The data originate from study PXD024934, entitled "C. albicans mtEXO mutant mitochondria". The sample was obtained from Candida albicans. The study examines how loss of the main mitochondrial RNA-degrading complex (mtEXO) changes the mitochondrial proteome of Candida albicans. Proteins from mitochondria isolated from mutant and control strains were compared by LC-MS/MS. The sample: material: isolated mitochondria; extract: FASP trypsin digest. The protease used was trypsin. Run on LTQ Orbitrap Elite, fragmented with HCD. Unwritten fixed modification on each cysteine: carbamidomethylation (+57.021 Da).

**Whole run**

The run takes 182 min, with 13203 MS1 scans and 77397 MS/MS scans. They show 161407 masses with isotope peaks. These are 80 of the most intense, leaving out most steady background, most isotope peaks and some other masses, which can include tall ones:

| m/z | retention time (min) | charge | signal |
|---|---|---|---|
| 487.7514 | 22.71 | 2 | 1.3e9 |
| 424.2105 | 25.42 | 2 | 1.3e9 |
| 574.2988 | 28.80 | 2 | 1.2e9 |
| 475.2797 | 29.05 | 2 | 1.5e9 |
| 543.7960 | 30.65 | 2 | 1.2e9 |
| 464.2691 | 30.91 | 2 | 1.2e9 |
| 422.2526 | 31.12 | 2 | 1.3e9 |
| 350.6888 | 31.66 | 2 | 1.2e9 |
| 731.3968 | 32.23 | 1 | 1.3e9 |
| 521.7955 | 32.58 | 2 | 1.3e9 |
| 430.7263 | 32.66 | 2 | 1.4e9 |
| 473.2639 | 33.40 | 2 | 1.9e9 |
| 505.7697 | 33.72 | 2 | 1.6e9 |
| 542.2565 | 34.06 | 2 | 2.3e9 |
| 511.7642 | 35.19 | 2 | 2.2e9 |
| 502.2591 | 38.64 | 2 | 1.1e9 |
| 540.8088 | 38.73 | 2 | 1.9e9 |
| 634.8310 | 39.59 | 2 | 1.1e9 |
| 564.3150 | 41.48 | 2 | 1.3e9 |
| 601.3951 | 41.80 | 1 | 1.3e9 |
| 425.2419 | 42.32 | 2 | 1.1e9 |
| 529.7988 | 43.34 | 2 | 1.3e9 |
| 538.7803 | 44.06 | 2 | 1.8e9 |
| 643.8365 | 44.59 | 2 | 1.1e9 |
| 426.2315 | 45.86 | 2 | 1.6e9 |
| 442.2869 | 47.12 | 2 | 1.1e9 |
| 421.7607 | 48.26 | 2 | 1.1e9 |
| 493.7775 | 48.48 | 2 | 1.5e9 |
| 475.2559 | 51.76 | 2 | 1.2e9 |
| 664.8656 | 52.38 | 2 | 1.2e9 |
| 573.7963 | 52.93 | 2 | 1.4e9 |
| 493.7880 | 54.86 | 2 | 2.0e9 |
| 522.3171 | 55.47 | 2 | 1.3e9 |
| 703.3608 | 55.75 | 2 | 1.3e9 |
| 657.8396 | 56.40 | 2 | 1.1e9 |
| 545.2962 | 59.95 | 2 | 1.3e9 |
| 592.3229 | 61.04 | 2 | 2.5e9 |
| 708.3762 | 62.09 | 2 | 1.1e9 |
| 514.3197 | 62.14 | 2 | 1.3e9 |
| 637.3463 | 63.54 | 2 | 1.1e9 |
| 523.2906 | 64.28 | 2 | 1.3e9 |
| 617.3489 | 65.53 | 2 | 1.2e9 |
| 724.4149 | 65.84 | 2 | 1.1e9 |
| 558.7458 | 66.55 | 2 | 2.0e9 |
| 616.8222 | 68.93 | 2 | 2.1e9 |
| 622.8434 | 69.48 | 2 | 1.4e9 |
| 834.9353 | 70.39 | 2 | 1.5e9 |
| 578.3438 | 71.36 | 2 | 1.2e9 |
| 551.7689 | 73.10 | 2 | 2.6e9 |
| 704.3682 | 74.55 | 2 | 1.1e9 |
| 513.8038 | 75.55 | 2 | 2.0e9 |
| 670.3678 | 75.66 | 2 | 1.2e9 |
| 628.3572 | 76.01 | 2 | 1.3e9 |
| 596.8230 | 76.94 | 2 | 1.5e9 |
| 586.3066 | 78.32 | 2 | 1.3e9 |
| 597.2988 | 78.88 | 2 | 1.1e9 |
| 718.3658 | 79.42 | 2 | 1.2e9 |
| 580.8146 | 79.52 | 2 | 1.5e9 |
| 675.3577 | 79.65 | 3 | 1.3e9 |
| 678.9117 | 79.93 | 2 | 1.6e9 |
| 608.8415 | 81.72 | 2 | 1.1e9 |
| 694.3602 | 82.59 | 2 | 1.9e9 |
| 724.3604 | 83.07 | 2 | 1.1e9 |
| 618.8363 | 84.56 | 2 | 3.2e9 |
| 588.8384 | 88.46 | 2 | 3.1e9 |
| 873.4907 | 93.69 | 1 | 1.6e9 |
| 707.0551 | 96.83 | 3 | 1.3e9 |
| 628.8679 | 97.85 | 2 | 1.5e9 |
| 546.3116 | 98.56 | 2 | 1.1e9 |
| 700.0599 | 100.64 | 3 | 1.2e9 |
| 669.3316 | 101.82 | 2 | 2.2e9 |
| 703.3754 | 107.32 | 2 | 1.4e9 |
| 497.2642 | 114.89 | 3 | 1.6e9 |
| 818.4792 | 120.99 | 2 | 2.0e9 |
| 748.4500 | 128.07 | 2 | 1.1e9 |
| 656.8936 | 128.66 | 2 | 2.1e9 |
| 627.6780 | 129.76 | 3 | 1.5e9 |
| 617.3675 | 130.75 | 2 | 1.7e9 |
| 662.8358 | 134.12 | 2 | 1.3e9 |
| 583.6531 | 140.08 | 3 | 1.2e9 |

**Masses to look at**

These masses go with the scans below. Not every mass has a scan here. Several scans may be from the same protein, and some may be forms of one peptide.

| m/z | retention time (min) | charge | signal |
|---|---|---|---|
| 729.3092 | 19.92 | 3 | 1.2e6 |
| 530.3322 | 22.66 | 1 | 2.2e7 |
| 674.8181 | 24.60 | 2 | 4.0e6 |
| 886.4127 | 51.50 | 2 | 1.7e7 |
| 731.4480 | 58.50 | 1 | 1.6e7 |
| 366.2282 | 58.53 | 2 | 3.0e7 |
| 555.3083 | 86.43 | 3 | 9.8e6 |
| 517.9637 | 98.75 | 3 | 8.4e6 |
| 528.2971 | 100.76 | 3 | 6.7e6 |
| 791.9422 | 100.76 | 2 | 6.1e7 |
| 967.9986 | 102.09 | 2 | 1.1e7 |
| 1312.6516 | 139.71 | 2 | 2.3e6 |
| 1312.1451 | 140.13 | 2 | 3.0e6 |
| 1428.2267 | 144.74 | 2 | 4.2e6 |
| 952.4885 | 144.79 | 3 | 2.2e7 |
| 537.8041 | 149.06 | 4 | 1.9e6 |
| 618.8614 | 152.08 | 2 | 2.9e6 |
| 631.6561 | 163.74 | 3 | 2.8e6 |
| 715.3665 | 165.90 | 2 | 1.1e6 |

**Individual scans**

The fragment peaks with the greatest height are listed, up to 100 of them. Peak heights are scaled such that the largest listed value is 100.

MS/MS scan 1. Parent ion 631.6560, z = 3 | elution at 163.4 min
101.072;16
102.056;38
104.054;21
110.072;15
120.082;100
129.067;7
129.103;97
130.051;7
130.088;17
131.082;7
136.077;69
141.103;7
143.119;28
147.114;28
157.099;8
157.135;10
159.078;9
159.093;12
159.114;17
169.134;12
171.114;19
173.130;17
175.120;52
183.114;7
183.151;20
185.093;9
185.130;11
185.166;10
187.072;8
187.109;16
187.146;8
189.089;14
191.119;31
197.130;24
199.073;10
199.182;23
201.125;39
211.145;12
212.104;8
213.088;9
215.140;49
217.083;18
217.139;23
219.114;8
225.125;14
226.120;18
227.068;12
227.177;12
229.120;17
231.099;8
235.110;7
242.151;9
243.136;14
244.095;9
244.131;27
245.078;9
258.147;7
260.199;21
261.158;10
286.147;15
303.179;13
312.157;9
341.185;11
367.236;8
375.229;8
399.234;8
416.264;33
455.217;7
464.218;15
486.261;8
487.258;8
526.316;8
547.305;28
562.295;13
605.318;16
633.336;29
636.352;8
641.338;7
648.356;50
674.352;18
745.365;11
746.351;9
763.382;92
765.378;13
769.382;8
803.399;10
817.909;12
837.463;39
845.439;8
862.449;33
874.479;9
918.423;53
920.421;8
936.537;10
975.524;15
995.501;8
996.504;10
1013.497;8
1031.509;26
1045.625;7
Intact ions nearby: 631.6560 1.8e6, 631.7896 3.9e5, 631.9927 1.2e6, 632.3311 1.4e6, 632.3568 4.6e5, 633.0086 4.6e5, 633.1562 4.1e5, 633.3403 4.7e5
Likeliest peptide: KDYGPLEDLVDTMLQR (almost certain)
From: Mob1p (MOB1, Q5AC22)
Ions assigned:
101.072: Imm-Q
102.056: Imm-E
104.054: Imm-M
136.077: Imm-Y
175.120: y1
226.120: b2-H2O
244.131: b2
303.179: y2
399.234: y3-NH3
416.264: y3
455.217: PLED internal
464.218: b4
547.305: y4
648.356: y5
674.352: b6
745.365: y6-H2O
746.351: y6-NH3
763.382: y6
803.399: b7
862.449: y7
918.423: b8
1013.497: b9-H2O
1031.509: b9

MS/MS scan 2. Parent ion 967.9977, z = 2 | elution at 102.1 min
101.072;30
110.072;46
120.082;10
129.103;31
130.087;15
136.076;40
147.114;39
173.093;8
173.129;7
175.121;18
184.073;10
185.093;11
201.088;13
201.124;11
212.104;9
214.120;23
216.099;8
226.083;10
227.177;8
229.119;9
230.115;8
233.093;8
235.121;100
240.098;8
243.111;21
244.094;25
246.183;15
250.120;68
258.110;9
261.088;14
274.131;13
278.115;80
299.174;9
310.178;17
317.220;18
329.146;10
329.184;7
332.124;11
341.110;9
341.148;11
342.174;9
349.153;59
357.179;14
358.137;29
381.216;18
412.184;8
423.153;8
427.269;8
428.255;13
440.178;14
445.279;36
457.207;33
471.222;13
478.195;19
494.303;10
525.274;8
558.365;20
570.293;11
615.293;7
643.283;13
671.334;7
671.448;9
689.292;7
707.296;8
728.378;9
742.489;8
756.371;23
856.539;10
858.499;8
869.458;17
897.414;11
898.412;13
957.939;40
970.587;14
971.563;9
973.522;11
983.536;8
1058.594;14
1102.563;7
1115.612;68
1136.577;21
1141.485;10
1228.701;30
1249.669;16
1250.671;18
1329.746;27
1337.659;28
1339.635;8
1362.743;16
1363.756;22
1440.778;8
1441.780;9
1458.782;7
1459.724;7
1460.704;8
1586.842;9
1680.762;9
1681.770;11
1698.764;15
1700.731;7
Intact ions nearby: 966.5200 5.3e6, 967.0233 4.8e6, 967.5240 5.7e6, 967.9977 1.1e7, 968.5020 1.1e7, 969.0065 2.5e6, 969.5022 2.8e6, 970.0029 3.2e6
Likeliest peptide: NYAEQTLGSDNALIQAVK (almost certain)
From: Mob1p (MOB1, Q5AC22)
Ions assigned:
101.072: Imm-Q
129.103: y1-H2O
130.087: y1-NH3
136.076: Imm-Y
147.114: y1
246.183: y2
250.120: a2
261.088: b2-NH3
278.115: b2
299.174: NAL internal
317.220: y3
329.146: AEQ internal
332.124: b3-NH3
349.153: b3
427.269: y4-H2O
428.255: y4-NH3
445.279: y4
478.195: b4
558.365: y5
671.448: y6
689.292: b6-H2O
742.489: y7
856.539: y8
971.563: y9
1058.594: y10
1115.612: y11
1228.701: y12
1329.746: y13
1440.778: y14-NH3
1441.780: y14-NH3 isotope
1586.842: y15
Probably mixed in: VNQDILLYDNHLIAYK (2+, m/z 966.52): b2 214.120, y2 310.178, y3 381.216, b4 457.207, y4 494.303, b5 570.293, y8 973.522, y9 1136.577, y10 1249.669, y11 1362.743

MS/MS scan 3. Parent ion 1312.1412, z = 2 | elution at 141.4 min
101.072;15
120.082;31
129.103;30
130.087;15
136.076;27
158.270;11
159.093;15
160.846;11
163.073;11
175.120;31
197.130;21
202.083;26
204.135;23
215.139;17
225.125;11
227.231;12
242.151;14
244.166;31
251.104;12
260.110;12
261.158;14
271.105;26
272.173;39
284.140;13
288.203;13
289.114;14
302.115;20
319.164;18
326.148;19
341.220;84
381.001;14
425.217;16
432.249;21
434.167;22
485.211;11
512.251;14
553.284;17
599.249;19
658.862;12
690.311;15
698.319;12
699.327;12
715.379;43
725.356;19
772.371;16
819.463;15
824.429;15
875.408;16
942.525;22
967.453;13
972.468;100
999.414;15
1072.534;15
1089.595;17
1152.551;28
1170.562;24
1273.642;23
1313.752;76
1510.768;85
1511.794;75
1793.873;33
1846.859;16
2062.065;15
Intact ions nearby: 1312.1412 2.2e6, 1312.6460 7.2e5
Likeliest peptide: NSSYFVDWIPNNVQTAVCSVPPK with an M+1 precursor (highly likely)
From: Tubulin beta chain (TUB2, P10875)
Ions assigned:
101.072: Imm-Q
120.082: Imm-F
129.103: y1-H2O
130.087: y1-NH3
136.076: Imm-Y
159.093: Imm-W
202.083: b2
244.166: y2
271.105: b3-H2O
289.114: b3
326.148: PNN internal
341.220: y3
425.217: PNNV internal
434.167: b4-H2O
512.251: DWIP internal
599.249: b5
698.319: b6
699.327: b6 isotope
999.414: b8
1510.768: y14

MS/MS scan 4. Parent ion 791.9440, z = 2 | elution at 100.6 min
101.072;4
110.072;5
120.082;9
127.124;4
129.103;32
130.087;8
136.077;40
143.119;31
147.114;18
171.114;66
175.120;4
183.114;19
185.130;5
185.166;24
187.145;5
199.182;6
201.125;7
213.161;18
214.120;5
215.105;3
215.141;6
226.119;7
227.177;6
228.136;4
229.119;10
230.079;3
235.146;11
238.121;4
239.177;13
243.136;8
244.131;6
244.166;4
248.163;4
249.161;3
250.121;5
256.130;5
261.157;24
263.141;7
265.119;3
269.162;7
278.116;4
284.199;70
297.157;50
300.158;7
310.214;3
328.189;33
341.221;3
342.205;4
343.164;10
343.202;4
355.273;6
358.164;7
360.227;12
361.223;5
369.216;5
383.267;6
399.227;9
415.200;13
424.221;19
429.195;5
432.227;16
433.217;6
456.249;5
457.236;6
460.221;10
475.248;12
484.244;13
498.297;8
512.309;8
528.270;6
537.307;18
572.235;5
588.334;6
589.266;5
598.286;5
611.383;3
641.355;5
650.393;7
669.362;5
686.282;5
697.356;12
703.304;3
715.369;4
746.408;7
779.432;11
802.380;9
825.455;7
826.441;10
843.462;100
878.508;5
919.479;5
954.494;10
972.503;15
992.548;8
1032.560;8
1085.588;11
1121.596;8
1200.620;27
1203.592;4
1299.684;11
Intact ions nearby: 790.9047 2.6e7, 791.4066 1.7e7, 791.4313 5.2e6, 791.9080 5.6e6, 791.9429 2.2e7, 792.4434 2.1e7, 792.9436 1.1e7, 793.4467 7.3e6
Likeliest peptide: AVLVDLEPGTIDNVK (highly likely)
From: Tubulin beta chain (TUB2, P10875)
Ions assigned:
129.103: y1-H2O
130.087: y1-NH3
143.119: a2
147.114: y1
171.114: b2
238.121: PGT-H2O internal
256.130: PGT internal
284.199: b3
328.189: LVD internal
343.164: IDN internal
343.202: y3-NH3
355.273: a4
358.164: DLE internal
360.227: y3
369.216: PGTI internal
383.267: b4
475.248: y4
484.244: PGTID internal
498.297: b5
588.334: y5
598.286: PGTIDN internal
611.383: b6
746.408: y7
825.455: y8-H2O
826.441: y8-NH3
843.462: y8
954.494: y9-H2O
972.503: y9
1085.588: y10
1200.620: y11
1299.684: y12

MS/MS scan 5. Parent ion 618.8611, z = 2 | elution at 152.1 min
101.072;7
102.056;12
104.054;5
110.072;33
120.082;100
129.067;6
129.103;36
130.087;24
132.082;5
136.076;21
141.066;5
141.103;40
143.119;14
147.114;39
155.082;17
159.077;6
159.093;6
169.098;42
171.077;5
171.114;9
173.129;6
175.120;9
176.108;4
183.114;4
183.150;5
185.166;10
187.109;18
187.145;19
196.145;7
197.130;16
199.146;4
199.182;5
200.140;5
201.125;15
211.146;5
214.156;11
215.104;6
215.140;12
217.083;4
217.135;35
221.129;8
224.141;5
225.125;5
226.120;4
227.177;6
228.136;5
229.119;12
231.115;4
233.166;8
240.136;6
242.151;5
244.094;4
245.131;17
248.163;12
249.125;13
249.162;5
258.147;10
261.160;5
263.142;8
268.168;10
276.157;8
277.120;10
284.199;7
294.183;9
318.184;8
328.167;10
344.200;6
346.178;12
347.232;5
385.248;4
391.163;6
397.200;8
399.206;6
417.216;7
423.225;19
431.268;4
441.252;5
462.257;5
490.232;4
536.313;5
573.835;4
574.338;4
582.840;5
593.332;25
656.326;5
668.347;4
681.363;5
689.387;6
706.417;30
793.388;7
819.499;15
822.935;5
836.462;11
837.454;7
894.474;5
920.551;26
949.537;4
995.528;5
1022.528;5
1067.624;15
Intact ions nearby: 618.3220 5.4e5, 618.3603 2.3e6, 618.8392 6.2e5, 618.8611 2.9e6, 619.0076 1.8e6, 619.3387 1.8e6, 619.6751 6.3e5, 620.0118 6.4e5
Likeliest peptide: APFTIIGLFEK with an M+1 precursor (almost certain)
From: HECT-type E3 ubiquitin transferase (CAALFM_CR01170WA, Q5A892)
Ions assigned:
102.056: Imm-E
120.082: Imm-F
129.103: y1-H2O
130.087: y1-NH3
141.103: a2
147.114: y1
169.098: b2
258.147: y2-H2O
276.157: y2
284.199: IIG internal
318.184: GLF internal
328.167: PFT-H2O internal
346.178: PFT internal
385.248: TIIG internal
399.206: b4-H2O
417.216: b4
423.225: y3
431.268: IGLF internal
536.313: y4
573.835: y10-H2O²⁺
574.338: y10-H2O²⁺ isotope
582.840: y10²⁺
593.332: y5
689.387: y6-NH3
706.417: y6
819.499: y7
920.551: y8
1067.624: y9

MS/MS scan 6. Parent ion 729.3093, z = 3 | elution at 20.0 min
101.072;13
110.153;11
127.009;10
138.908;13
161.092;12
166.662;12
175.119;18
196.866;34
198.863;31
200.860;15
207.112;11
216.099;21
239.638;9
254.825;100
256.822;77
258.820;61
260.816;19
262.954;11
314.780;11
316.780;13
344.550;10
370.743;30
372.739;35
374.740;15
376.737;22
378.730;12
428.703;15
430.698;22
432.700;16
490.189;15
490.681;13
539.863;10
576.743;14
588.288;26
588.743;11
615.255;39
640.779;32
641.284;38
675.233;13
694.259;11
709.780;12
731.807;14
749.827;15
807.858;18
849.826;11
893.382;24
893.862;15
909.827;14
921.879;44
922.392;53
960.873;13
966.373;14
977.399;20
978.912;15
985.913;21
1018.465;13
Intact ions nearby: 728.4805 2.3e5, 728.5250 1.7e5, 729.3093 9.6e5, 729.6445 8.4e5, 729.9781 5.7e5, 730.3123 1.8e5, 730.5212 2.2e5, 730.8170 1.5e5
Likeliest peptide: TNQGGDDNVGSTSTNQGNNQR with a sodium ion in place of a proton (+21.982 Da); the site is not settled (about even)
From: HECT-type E3 ubiquitin transferase (CAALFM_CR01170WA, Q5A892), if the peptide is right
Ions assigned:
101.072: Imm-Q
175.119: y1
216.099: b2
588.288: y5
893.382: y17²⁺
921.879: y18²⁺
977.399: y19-NH3²⁺
985.913: y19²⁺
1018.465: y9

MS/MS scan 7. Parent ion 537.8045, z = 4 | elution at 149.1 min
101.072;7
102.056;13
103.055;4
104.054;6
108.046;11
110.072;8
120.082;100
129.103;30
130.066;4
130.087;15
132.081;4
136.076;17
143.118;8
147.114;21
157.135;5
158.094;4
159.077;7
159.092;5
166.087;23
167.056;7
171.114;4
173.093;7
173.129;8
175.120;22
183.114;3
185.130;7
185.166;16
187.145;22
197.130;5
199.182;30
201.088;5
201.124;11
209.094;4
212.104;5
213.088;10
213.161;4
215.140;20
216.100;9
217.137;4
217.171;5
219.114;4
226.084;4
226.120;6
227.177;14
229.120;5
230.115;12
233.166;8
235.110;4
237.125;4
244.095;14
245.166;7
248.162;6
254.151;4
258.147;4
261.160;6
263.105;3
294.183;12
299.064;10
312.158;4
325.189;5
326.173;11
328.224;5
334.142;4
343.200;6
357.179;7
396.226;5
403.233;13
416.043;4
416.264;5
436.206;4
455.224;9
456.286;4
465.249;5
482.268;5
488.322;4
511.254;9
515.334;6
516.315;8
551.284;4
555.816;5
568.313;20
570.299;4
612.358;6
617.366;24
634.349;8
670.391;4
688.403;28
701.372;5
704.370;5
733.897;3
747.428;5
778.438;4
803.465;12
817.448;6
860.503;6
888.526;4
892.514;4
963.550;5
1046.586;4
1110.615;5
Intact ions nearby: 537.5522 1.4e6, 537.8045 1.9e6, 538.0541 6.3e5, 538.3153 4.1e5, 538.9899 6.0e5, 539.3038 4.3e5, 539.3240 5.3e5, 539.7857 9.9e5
Likeliest peptide: NKPDLLNELFADKELLFK with an M+1 precursor (almost certain)
From: HECT-type E3 ubiquitin transferase (CAALFM_CR01170WA, Q5A892)
Ions assigned:
102.056: Imm-E
120.082: Imm-F
129.103: y1-H2O
130.087: y1-NH3
147.114: y1
219.114: b4-H2O²⁺
226.120: b2-NH3
294.183: y2
326.173: PDL internal
334.142: FAD internal
357.179: LNE internal
455.224: b4
551.284: b5-NH3
555.816: y9²⁺
568.313: b5
612.358: y10²⁺
733.897: y12²⁺
892.514: y7
963.550: y8
1110.615: y9

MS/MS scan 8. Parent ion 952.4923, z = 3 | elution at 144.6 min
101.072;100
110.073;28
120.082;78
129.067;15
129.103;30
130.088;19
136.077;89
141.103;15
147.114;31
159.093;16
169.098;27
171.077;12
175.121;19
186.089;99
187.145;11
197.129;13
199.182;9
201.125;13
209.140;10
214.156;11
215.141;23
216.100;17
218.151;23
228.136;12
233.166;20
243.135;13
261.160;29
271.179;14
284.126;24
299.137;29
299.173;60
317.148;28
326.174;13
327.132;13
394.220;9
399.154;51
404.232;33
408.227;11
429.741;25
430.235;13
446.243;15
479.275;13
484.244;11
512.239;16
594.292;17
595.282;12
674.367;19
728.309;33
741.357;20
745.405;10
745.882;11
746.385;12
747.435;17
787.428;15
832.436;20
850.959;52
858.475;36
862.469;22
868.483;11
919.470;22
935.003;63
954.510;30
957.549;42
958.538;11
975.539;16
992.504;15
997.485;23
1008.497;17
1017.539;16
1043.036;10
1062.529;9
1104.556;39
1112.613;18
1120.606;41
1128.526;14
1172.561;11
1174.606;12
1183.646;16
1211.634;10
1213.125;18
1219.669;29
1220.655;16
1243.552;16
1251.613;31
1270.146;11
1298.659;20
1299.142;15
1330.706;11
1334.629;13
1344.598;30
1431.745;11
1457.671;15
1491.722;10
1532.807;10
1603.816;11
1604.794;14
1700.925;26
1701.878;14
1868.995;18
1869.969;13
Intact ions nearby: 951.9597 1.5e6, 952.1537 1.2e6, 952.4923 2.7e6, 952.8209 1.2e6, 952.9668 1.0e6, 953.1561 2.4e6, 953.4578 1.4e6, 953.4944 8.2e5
Likeliest peptide: TSQIGNLFRPDNFIFGQSSAGNVWAK with an M+1 precursor (highly likely)
From: Tubulin beta chain (TUB2, P10875)
Ions assigned:
101.072: Imm-Q
120.082: Imm-F
129.103: y1-H2O
130.088: y1-NH3
147.114: y1
159.093: Imm-W
171.077: b2-H2O
201.125: y2-NH3
216.100: SAG internal
218.151: y2
299.137: b3-H2O
299.173: QIG internal
317.148: b3
327.132: PDN internal
404.232: y3
430.235: b4
446.243: IFGQ internal
674.367: y6
745.405: y7
745.882: b13²⁺
746.385: b13²⁺ isotope
832.436: y8
919.470: y9
997.485: y18²⁺
1017.539: b9
1062.529: y19-NH3²⁺
1104.556: y11
1211.634: b11-H2O
1213.125: y22²⁺
1251.613: y12
1603.816: b14

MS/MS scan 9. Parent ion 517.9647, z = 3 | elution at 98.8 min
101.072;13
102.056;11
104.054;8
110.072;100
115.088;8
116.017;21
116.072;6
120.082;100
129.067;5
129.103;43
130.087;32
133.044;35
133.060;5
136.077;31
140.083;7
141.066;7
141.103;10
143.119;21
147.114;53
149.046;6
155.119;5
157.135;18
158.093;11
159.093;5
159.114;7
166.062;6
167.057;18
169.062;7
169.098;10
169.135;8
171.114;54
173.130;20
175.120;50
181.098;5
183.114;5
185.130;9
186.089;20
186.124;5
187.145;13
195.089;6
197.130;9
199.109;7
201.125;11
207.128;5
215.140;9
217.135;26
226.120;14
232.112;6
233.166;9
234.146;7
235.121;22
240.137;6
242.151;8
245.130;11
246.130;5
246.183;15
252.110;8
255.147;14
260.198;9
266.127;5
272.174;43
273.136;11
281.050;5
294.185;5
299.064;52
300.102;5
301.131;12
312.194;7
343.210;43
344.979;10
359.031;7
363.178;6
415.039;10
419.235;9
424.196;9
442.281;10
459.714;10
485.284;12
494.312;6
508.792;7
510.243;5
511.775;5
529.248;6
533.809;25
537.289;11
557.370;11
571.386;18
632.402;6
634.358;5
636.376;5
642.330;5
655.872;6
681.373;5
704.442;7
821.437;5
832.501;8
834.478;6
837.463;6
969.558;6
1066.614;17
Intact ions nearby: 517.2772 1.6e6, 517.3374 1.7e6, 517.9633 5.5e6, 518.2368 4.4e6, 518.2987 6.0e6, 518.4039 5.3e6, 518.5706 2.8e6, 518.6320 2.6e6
Likeliest peptide: IGAPFPHQFPTLVK (almost certain)
From: Mob1p (MOB1, Q5AC22)
Ions assigned:
101.072: Imm-Q
110.072: Imm-H
120.082: Imm-F
129.103: y1-H2O
130.087: y1-NH3
143.119: a2
147.114: y1
171.114: b2
226.120: GAP internal
242.151: b3
246.183: y2
294.185: PTL-H2O internal
312.194: PTL internal
363.178: PHQ internal
485.284: y8²⁺
533.809: y9²⁺
557.370: y5
655.872: y11²⁺
704.442: y6
832.501: y7
969.558: y8
1066.614: y9

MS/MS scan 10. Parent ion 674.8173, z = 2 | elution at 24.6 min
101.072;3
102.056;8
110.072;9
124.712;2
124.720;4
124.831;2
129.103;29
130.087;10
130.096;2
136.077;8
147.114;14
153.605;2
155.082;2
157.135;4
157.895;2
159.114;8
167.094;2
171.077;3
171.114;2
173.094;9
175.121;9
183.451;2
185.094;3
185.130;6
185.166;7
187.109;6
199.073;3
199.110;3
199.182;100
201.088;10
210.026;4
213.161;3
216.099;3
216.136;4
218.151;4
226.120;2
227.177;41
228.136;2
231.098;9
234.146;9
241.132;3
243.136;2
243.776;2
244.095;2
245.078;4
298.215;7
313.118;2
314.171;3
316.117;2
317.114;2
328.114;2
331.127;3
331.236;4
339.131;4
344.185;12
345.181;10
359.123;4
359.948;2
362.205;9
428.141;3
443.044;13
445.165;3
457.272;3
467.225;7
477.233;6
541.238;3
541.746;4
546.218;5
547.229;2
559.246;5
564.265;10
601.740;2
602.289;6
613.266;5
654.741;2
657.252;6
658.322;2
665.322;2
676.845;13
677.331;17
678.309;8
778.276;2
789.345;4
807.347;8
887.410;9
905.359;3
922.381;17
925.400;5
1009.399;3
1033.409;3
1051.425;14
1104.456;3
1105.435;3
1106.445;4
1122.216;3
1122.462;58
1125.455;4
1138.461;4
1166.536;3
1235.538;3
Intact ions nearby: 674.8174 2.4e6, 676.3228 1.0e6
Likeliest peptide: LIAEDENSDQSK (almost certain)
From: HECT-type E3 ubiquitin transferase (CAALFM_CR01170WA, Q5A892)
Ions assigned:
101.072: Imm-Q
102.056: Imm-E
129.103: y1-H2O
130.087: y1-NH3
147.114: y1
157.135: IA-CO internal
173.094: AE-CO internal
185.130: IA internal
199.182: a2
201.088: AE internal
216.099: QS internal
216.136: y2-H2O
227.177: b2
234.146: y2
244.095: EN internal
245.078: ED internal
298.215: b3
313.118: ENS-H2O internal
314.171: IAE internal
316.117: AED internal
331.127: ENS internal
345.181: y3-NH3
359.123: DEN internal
362.205: y3
477.233: y4
564.265: y5
678.309: y6
789.345: y7-H2O
807.347: y7
905.359: y8-NH3
922.381: y8
1033.409: y9-H2O
1051.425: y9
1104.456: y10-H2O
1105.435: y10-NH3
1106.445: y10-NH3 isotope
1122.462: y10
1235.538: y11

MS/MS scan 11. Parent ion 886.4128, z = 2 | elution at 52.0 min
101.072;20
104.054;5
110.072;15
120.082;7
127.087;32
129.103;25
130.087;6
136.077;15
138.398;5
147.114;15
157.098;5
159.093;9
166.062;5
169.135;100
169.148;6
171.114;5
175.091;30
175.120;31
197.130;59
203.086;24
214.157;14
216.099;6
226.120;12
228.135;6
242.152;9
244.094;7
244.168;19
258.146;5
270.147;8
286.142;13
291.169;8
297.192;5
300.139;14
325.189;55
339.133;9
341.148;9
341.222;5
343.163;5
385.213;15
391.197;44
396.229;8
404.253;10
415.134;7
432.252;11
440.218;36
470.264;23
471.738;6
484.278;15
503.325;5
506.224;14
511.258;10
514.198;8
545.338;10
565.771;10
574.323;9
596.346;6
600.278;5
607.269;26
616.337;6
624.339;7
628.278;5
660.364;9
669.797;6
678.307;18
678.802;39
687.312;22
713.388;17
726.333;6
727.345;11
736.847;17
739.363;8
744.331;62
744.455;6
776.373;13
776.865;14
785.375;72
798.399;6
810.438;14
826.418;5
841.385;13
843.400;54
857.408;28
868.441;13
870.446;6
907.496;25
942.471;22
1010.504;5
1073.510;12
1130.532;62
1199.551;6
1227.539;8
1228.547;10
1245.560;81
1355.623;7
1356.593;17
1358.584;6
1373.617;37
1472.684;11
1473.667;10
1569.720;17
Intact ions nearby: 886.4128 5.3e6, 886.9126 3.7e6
Likeliest peptide: no reliable match

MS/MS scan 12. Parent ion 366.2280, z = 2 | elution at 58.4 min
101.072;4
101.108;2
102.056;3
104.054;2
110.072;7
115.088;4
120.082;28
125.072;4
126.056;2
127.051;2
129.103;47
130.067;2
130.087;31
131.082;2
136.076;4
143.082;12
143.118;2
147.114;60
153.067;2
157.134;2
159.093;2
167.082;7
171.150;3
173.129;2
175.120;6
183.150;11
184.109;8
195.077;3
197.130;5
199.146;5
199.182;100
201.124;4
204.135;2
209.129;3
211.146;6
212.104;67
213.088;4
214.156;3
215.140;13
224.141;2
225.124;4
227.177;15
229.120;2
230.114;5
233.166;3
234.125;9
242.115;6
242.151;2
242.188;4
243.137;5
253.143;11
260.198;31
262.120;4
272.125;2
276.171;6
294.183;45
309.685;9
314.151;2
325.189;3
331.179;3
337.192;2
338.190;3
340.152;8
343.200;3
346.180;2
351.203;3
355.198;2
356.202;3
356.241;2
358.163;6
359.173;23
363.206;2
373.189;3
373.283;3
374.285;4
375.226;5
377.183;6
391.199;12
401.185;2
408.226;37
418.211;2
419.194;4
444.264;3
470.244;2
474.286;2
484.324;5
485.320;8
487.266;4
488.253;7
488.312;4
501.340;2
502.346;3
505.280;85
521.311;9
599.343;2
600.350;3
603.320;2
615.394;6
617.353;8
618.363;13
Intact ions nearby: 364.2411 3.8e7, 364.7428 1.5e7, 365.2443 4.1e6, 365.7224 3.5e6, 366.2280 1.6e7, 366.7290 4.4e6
Likeliest peptide: LPIGGFK (almost certain)
From: HECT-type E3 ubiquitin transferase (CAALFM_CR01170WA, Q5A892)
Ions assigned:
101.108: Imm-K
120.082: Imm-F
129.103: y1-H2O
130.087: y1-NH3
147.114: y1
183.150: a2
211.146: b2
262.120: GGF internal
276.171: y2-H2O
294.183: y2
309.685: y6²⁺
325.189: PIGG internal
351.203: y3
391.199: y4-NH3
408.226: y4
521.311: y5
618.363: y6

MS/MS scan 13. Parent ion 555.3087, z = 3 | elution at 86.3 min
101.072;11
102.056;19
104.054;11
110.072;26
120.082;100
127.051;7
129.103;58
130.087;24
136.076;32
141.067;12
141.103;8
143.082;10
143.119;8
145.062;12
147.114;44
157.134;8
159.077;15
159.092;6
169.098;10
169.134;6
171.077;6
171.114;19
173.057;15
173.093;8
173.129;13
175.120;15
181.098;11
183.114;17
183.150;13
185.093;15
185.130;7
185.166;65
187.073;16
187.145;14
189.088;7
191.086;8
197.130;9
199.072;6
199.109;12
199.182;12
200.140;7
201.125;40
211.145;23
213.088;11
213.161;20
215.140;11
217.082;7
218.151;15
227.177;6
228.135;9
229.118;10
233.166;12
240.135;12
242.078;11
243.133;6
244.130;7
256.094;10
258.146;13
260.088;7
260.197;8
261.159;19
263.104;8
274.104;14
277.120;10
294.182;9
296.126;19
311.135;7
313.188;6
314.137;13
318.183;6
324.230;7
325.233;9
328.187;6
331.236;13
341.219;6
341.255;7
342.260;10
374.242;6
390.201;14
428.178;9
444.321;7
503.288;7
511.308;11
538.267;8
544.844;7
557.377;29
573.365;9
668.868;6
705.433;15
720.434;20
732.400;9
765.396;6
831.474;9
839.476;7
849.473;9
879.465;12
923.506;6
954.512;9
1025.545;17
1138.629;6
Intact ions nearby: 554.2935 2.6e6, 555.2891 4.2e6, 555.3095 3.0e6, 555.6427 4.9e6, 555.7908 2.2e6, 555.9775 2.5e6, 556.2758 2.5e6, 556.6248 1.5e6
Likeliest peptide: LVDPTLADSLQHLNK (almost certain)
From: HECT-type E3 ubiquitin transferase (CAALFM_CR01170WA, Q5A892)
Ions assigned:
101.072: Imm-Q
110.072: Imm-H
129.103: y1-H2O
130.087: y1-NH3
147.114: y1
185.166: a2
213.161: b2
244.130: y2-NH3
256.094: ADS-H2O internal
261.159: y2
274.104: ADS internal
296.126: DPT-H2O internal
314.137: DPT internal
328.187: b3
374.242: y3
511.308: y4
668.868: y12²⁺
839.476: y7
954.512: y8
1025.545: b10
1138.629: y10

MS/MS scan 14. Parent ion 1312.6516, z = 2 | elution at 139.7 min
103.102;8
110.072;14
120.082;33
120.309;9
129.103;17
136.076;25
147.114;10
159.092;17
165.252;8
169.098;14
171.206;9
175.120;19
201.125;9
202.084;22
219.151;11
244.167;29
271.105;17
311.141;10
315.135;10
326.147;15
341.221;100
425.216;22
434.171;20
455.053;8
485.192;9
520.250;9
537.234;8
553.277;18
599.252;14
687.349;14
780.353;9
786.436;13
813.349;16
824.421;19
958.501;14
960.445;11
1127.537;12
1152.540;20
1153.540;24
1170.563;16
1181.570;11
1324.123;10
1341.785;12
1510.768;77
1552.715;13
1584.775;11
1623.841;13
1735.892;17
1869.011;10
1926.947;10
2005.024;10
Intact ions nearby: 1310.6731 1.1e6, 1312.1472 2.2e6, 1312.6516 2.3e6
Likeliest peptide: NSSYFVDWIPNNVQTAVCSVPPK with an M+2 precursor (highly likely)
From: Tubulin beta chain (TUB2, P10875)
Ions assigned:
120.082: Imm-F
129.103: y1-H2O
136.076: Imm-Y
147.114: y1
159.092: Imm-W
202.084: b2
244.167: y2
271.105: b3-H2O
311.141: YF internal
326.147: PNN internal
341.221: y3
425.216: PNNV internal
434.171: b4-H2O
553.277: PNNVQ internal
599.252: b5
687.349: y6
786.436: y7
813.349: b7
958.501: y9
1510.768: y14
1623.841: y15

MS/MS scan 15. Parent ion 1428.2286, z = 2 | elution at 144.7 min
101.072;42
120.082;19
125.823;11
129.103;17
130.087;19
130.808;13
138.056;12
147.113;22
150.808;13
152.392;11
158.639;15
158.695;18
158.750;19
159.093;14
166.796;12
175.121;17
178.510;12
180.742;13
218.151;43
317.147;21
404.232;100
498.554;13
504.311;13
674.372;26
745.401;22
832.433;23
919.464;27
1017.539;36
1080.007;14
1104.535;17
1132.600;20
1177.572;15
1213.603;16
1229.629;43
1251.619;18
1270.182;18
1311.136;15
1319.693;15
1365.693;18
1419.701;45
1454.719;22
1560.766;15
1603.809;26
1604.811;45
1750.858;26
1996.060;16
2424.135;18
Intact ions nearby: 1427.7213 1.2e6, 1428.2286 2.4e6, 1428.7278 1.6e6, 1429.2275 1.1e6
Likeliest peptide: TSQIGNLFRPDNFIFGQSSAGNVWAK with an M+1 precursor (more likely than not); else TSQIGNLFRPDN[Deamidated]FIFGQSSAGNVWAK (less likely)
From: Tubulin beta chain (TUB2, P10875)
Ions assigned (best match):
101.072: Imm-Q
120.082: Imm-F
129.103: y1-H2O
130.087: y1-NH3
147.113: y1
159.093: Imm-W
218.151: y2
317.147: b3
404.232: y3
674.372: y6
745.401: y7
832.433: y8
919.464: y9
1017.539: b9
1104.535: y11
1229.629: b11
1251.619: y12
1603.809: b14
1604.811: b14 isotope

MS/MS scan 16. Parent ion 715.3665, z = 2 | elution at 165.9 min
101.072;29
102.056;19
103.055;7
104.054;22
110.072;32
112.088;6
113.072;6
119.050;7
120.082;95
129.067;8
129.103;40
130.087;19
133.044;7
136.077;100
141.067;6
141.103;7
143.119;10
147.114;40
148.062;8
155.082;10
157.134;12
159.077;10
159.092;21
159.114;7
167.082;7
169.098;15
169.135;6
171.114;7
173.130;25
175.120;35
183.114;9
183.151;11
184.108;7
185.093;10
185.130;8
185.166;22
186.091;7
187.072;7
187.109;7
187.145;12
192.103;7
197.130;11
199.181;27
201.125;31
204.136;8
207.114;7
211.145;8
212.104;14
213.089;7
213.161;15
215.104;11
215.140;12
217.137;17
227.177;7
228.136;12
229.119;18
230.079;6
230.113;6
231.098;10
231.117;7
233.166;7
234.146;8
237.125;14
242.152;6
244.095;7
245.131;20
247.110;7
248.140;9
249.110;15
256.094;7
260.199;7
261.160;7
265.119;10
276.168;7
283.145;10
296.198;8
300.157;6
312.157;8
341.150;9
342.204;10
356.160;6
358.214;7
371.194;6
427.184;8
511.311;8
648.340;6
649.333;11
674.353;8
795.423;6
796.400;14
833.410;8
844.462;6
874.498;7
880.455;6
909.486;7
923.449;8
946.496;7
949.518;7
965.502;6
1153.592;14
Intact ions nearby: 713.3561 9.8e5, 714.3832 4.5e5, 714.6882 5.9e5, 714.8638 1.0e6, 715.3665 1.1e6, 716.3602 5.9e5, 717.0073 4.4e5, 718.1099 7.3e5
Likeliest peptide: Q[Deamidated]FPFIFPFETR (about even)
From: HECT-type E3 ubiquitin transferase (CAALFM_CR01170WA, Q5A892), if the peptide is right
Ions assigned:
102.056: a1
112.088: Imm-R-NH3
120.082: Imm-F
175.120: y1
276.168: y2
356.160: b3-H2O
649.333: y5
796.400: y6
909.486: y7

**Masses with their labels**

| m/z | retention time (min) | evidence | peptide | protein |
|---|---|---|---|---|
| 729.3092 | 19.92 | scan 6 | TNQGGDDNVGSTSTNQGNNQR and a sodium ion in place of a proton (+21.982 Da), position not fixed by the fragments (only a guess) | HECT-type E3 ubiquitin transferase (Q5A892), if the peptide is right |
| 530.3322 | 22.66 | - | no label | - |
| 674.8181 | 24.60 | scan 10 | LIAEDENSDQSK | HECT-type E3 ubiquitin transferase (Q5A892) |
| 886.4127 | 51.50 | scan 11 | no label | - |
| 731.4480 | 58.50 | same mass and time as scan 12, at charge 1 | LPIGGFK | HECT-type E3 ubiquitin transferase (Q5A892) |
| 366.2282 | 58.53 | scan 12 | LPIGGFK | HECT-type E3 ubiquitin transferase (Q5A892) |
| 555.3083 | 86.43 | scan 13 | LVDPTLADSLQHLNK | HECT-type E3 ubiquitin transferase (Q5A892) |
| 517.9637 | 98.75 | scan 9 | IGAPFPHQFPTLVK | MOB1 |
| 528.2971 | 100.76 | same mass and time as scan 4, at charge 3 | AVLVDLEPGTIDNVK | TUB2 |
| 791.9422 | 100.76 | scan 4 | AVLVDLEPGTIDNVK | TUB2 |
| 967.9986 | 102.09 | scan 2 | NYAEQTLGSDNALIQAVK | MOB1 |
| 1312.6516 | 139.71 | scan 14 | NSSYFVDWIPNNVQTAVCSVPPK with an M+2 precursor | TUB2 |
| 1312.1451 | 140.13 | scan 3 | NSSYFVDWIPNNVQTAVCSVPPK with an M+1 precursor | TUB2 |
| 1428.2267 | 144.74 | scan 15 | TSQIGNLFRPDNFIFGQSSAGNVWAK with an M+1 precursor (uncertain) | TUB2 |
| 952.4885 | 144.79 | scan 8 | TSQIGNLFRPDNFIFGQSSAGNVWAK with an M+1 precursor | TUB2 |
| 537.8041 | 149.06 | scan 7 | NKPDLLNELFADKELLFK with an M+1 precursor | HECT-type E3 ubiquitin transferase (Q5A892) |
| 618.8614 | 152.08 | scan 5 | APFTIIGLFEK with an M+1 precursor | HECT-type E3 ubiquitin transferase (Q5A892) |
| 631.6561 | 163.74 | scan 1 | KDYGPLEDLVDTMLQR | MOB1 |
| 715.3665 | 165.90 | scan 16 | Q[Deamidated]FPFIFPFETR (only a guess) | HECT-type E3 ubiquitin transferase (Q5A892), if the peptide is right |

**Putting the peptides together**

- Scans 1, 2 and 9: 3 peptides of Mob1p (MOB1, Q5AC22). These scans cover residues 79-96, 195-208 and 258-273 of its 273 residues.
- Scans 3, 4, 8, 14 and 15: 3 peptides of Tubulin beta chain (TUB2, P10875). These scans cover residues 63-103 and 337-359 of its 449 residues.
- Scans 5, 7, 10, 12 and 13: 5 peptides of HECT-type E3 ubiquitin transferase (CAALFM_CR01170WA, Q5A892). These scans cover residues 465-482, 799-809, 1032-1043, 1472-1486 and 1643-1649 of its 1711 residues. Scans 6 and 16 may belong here too.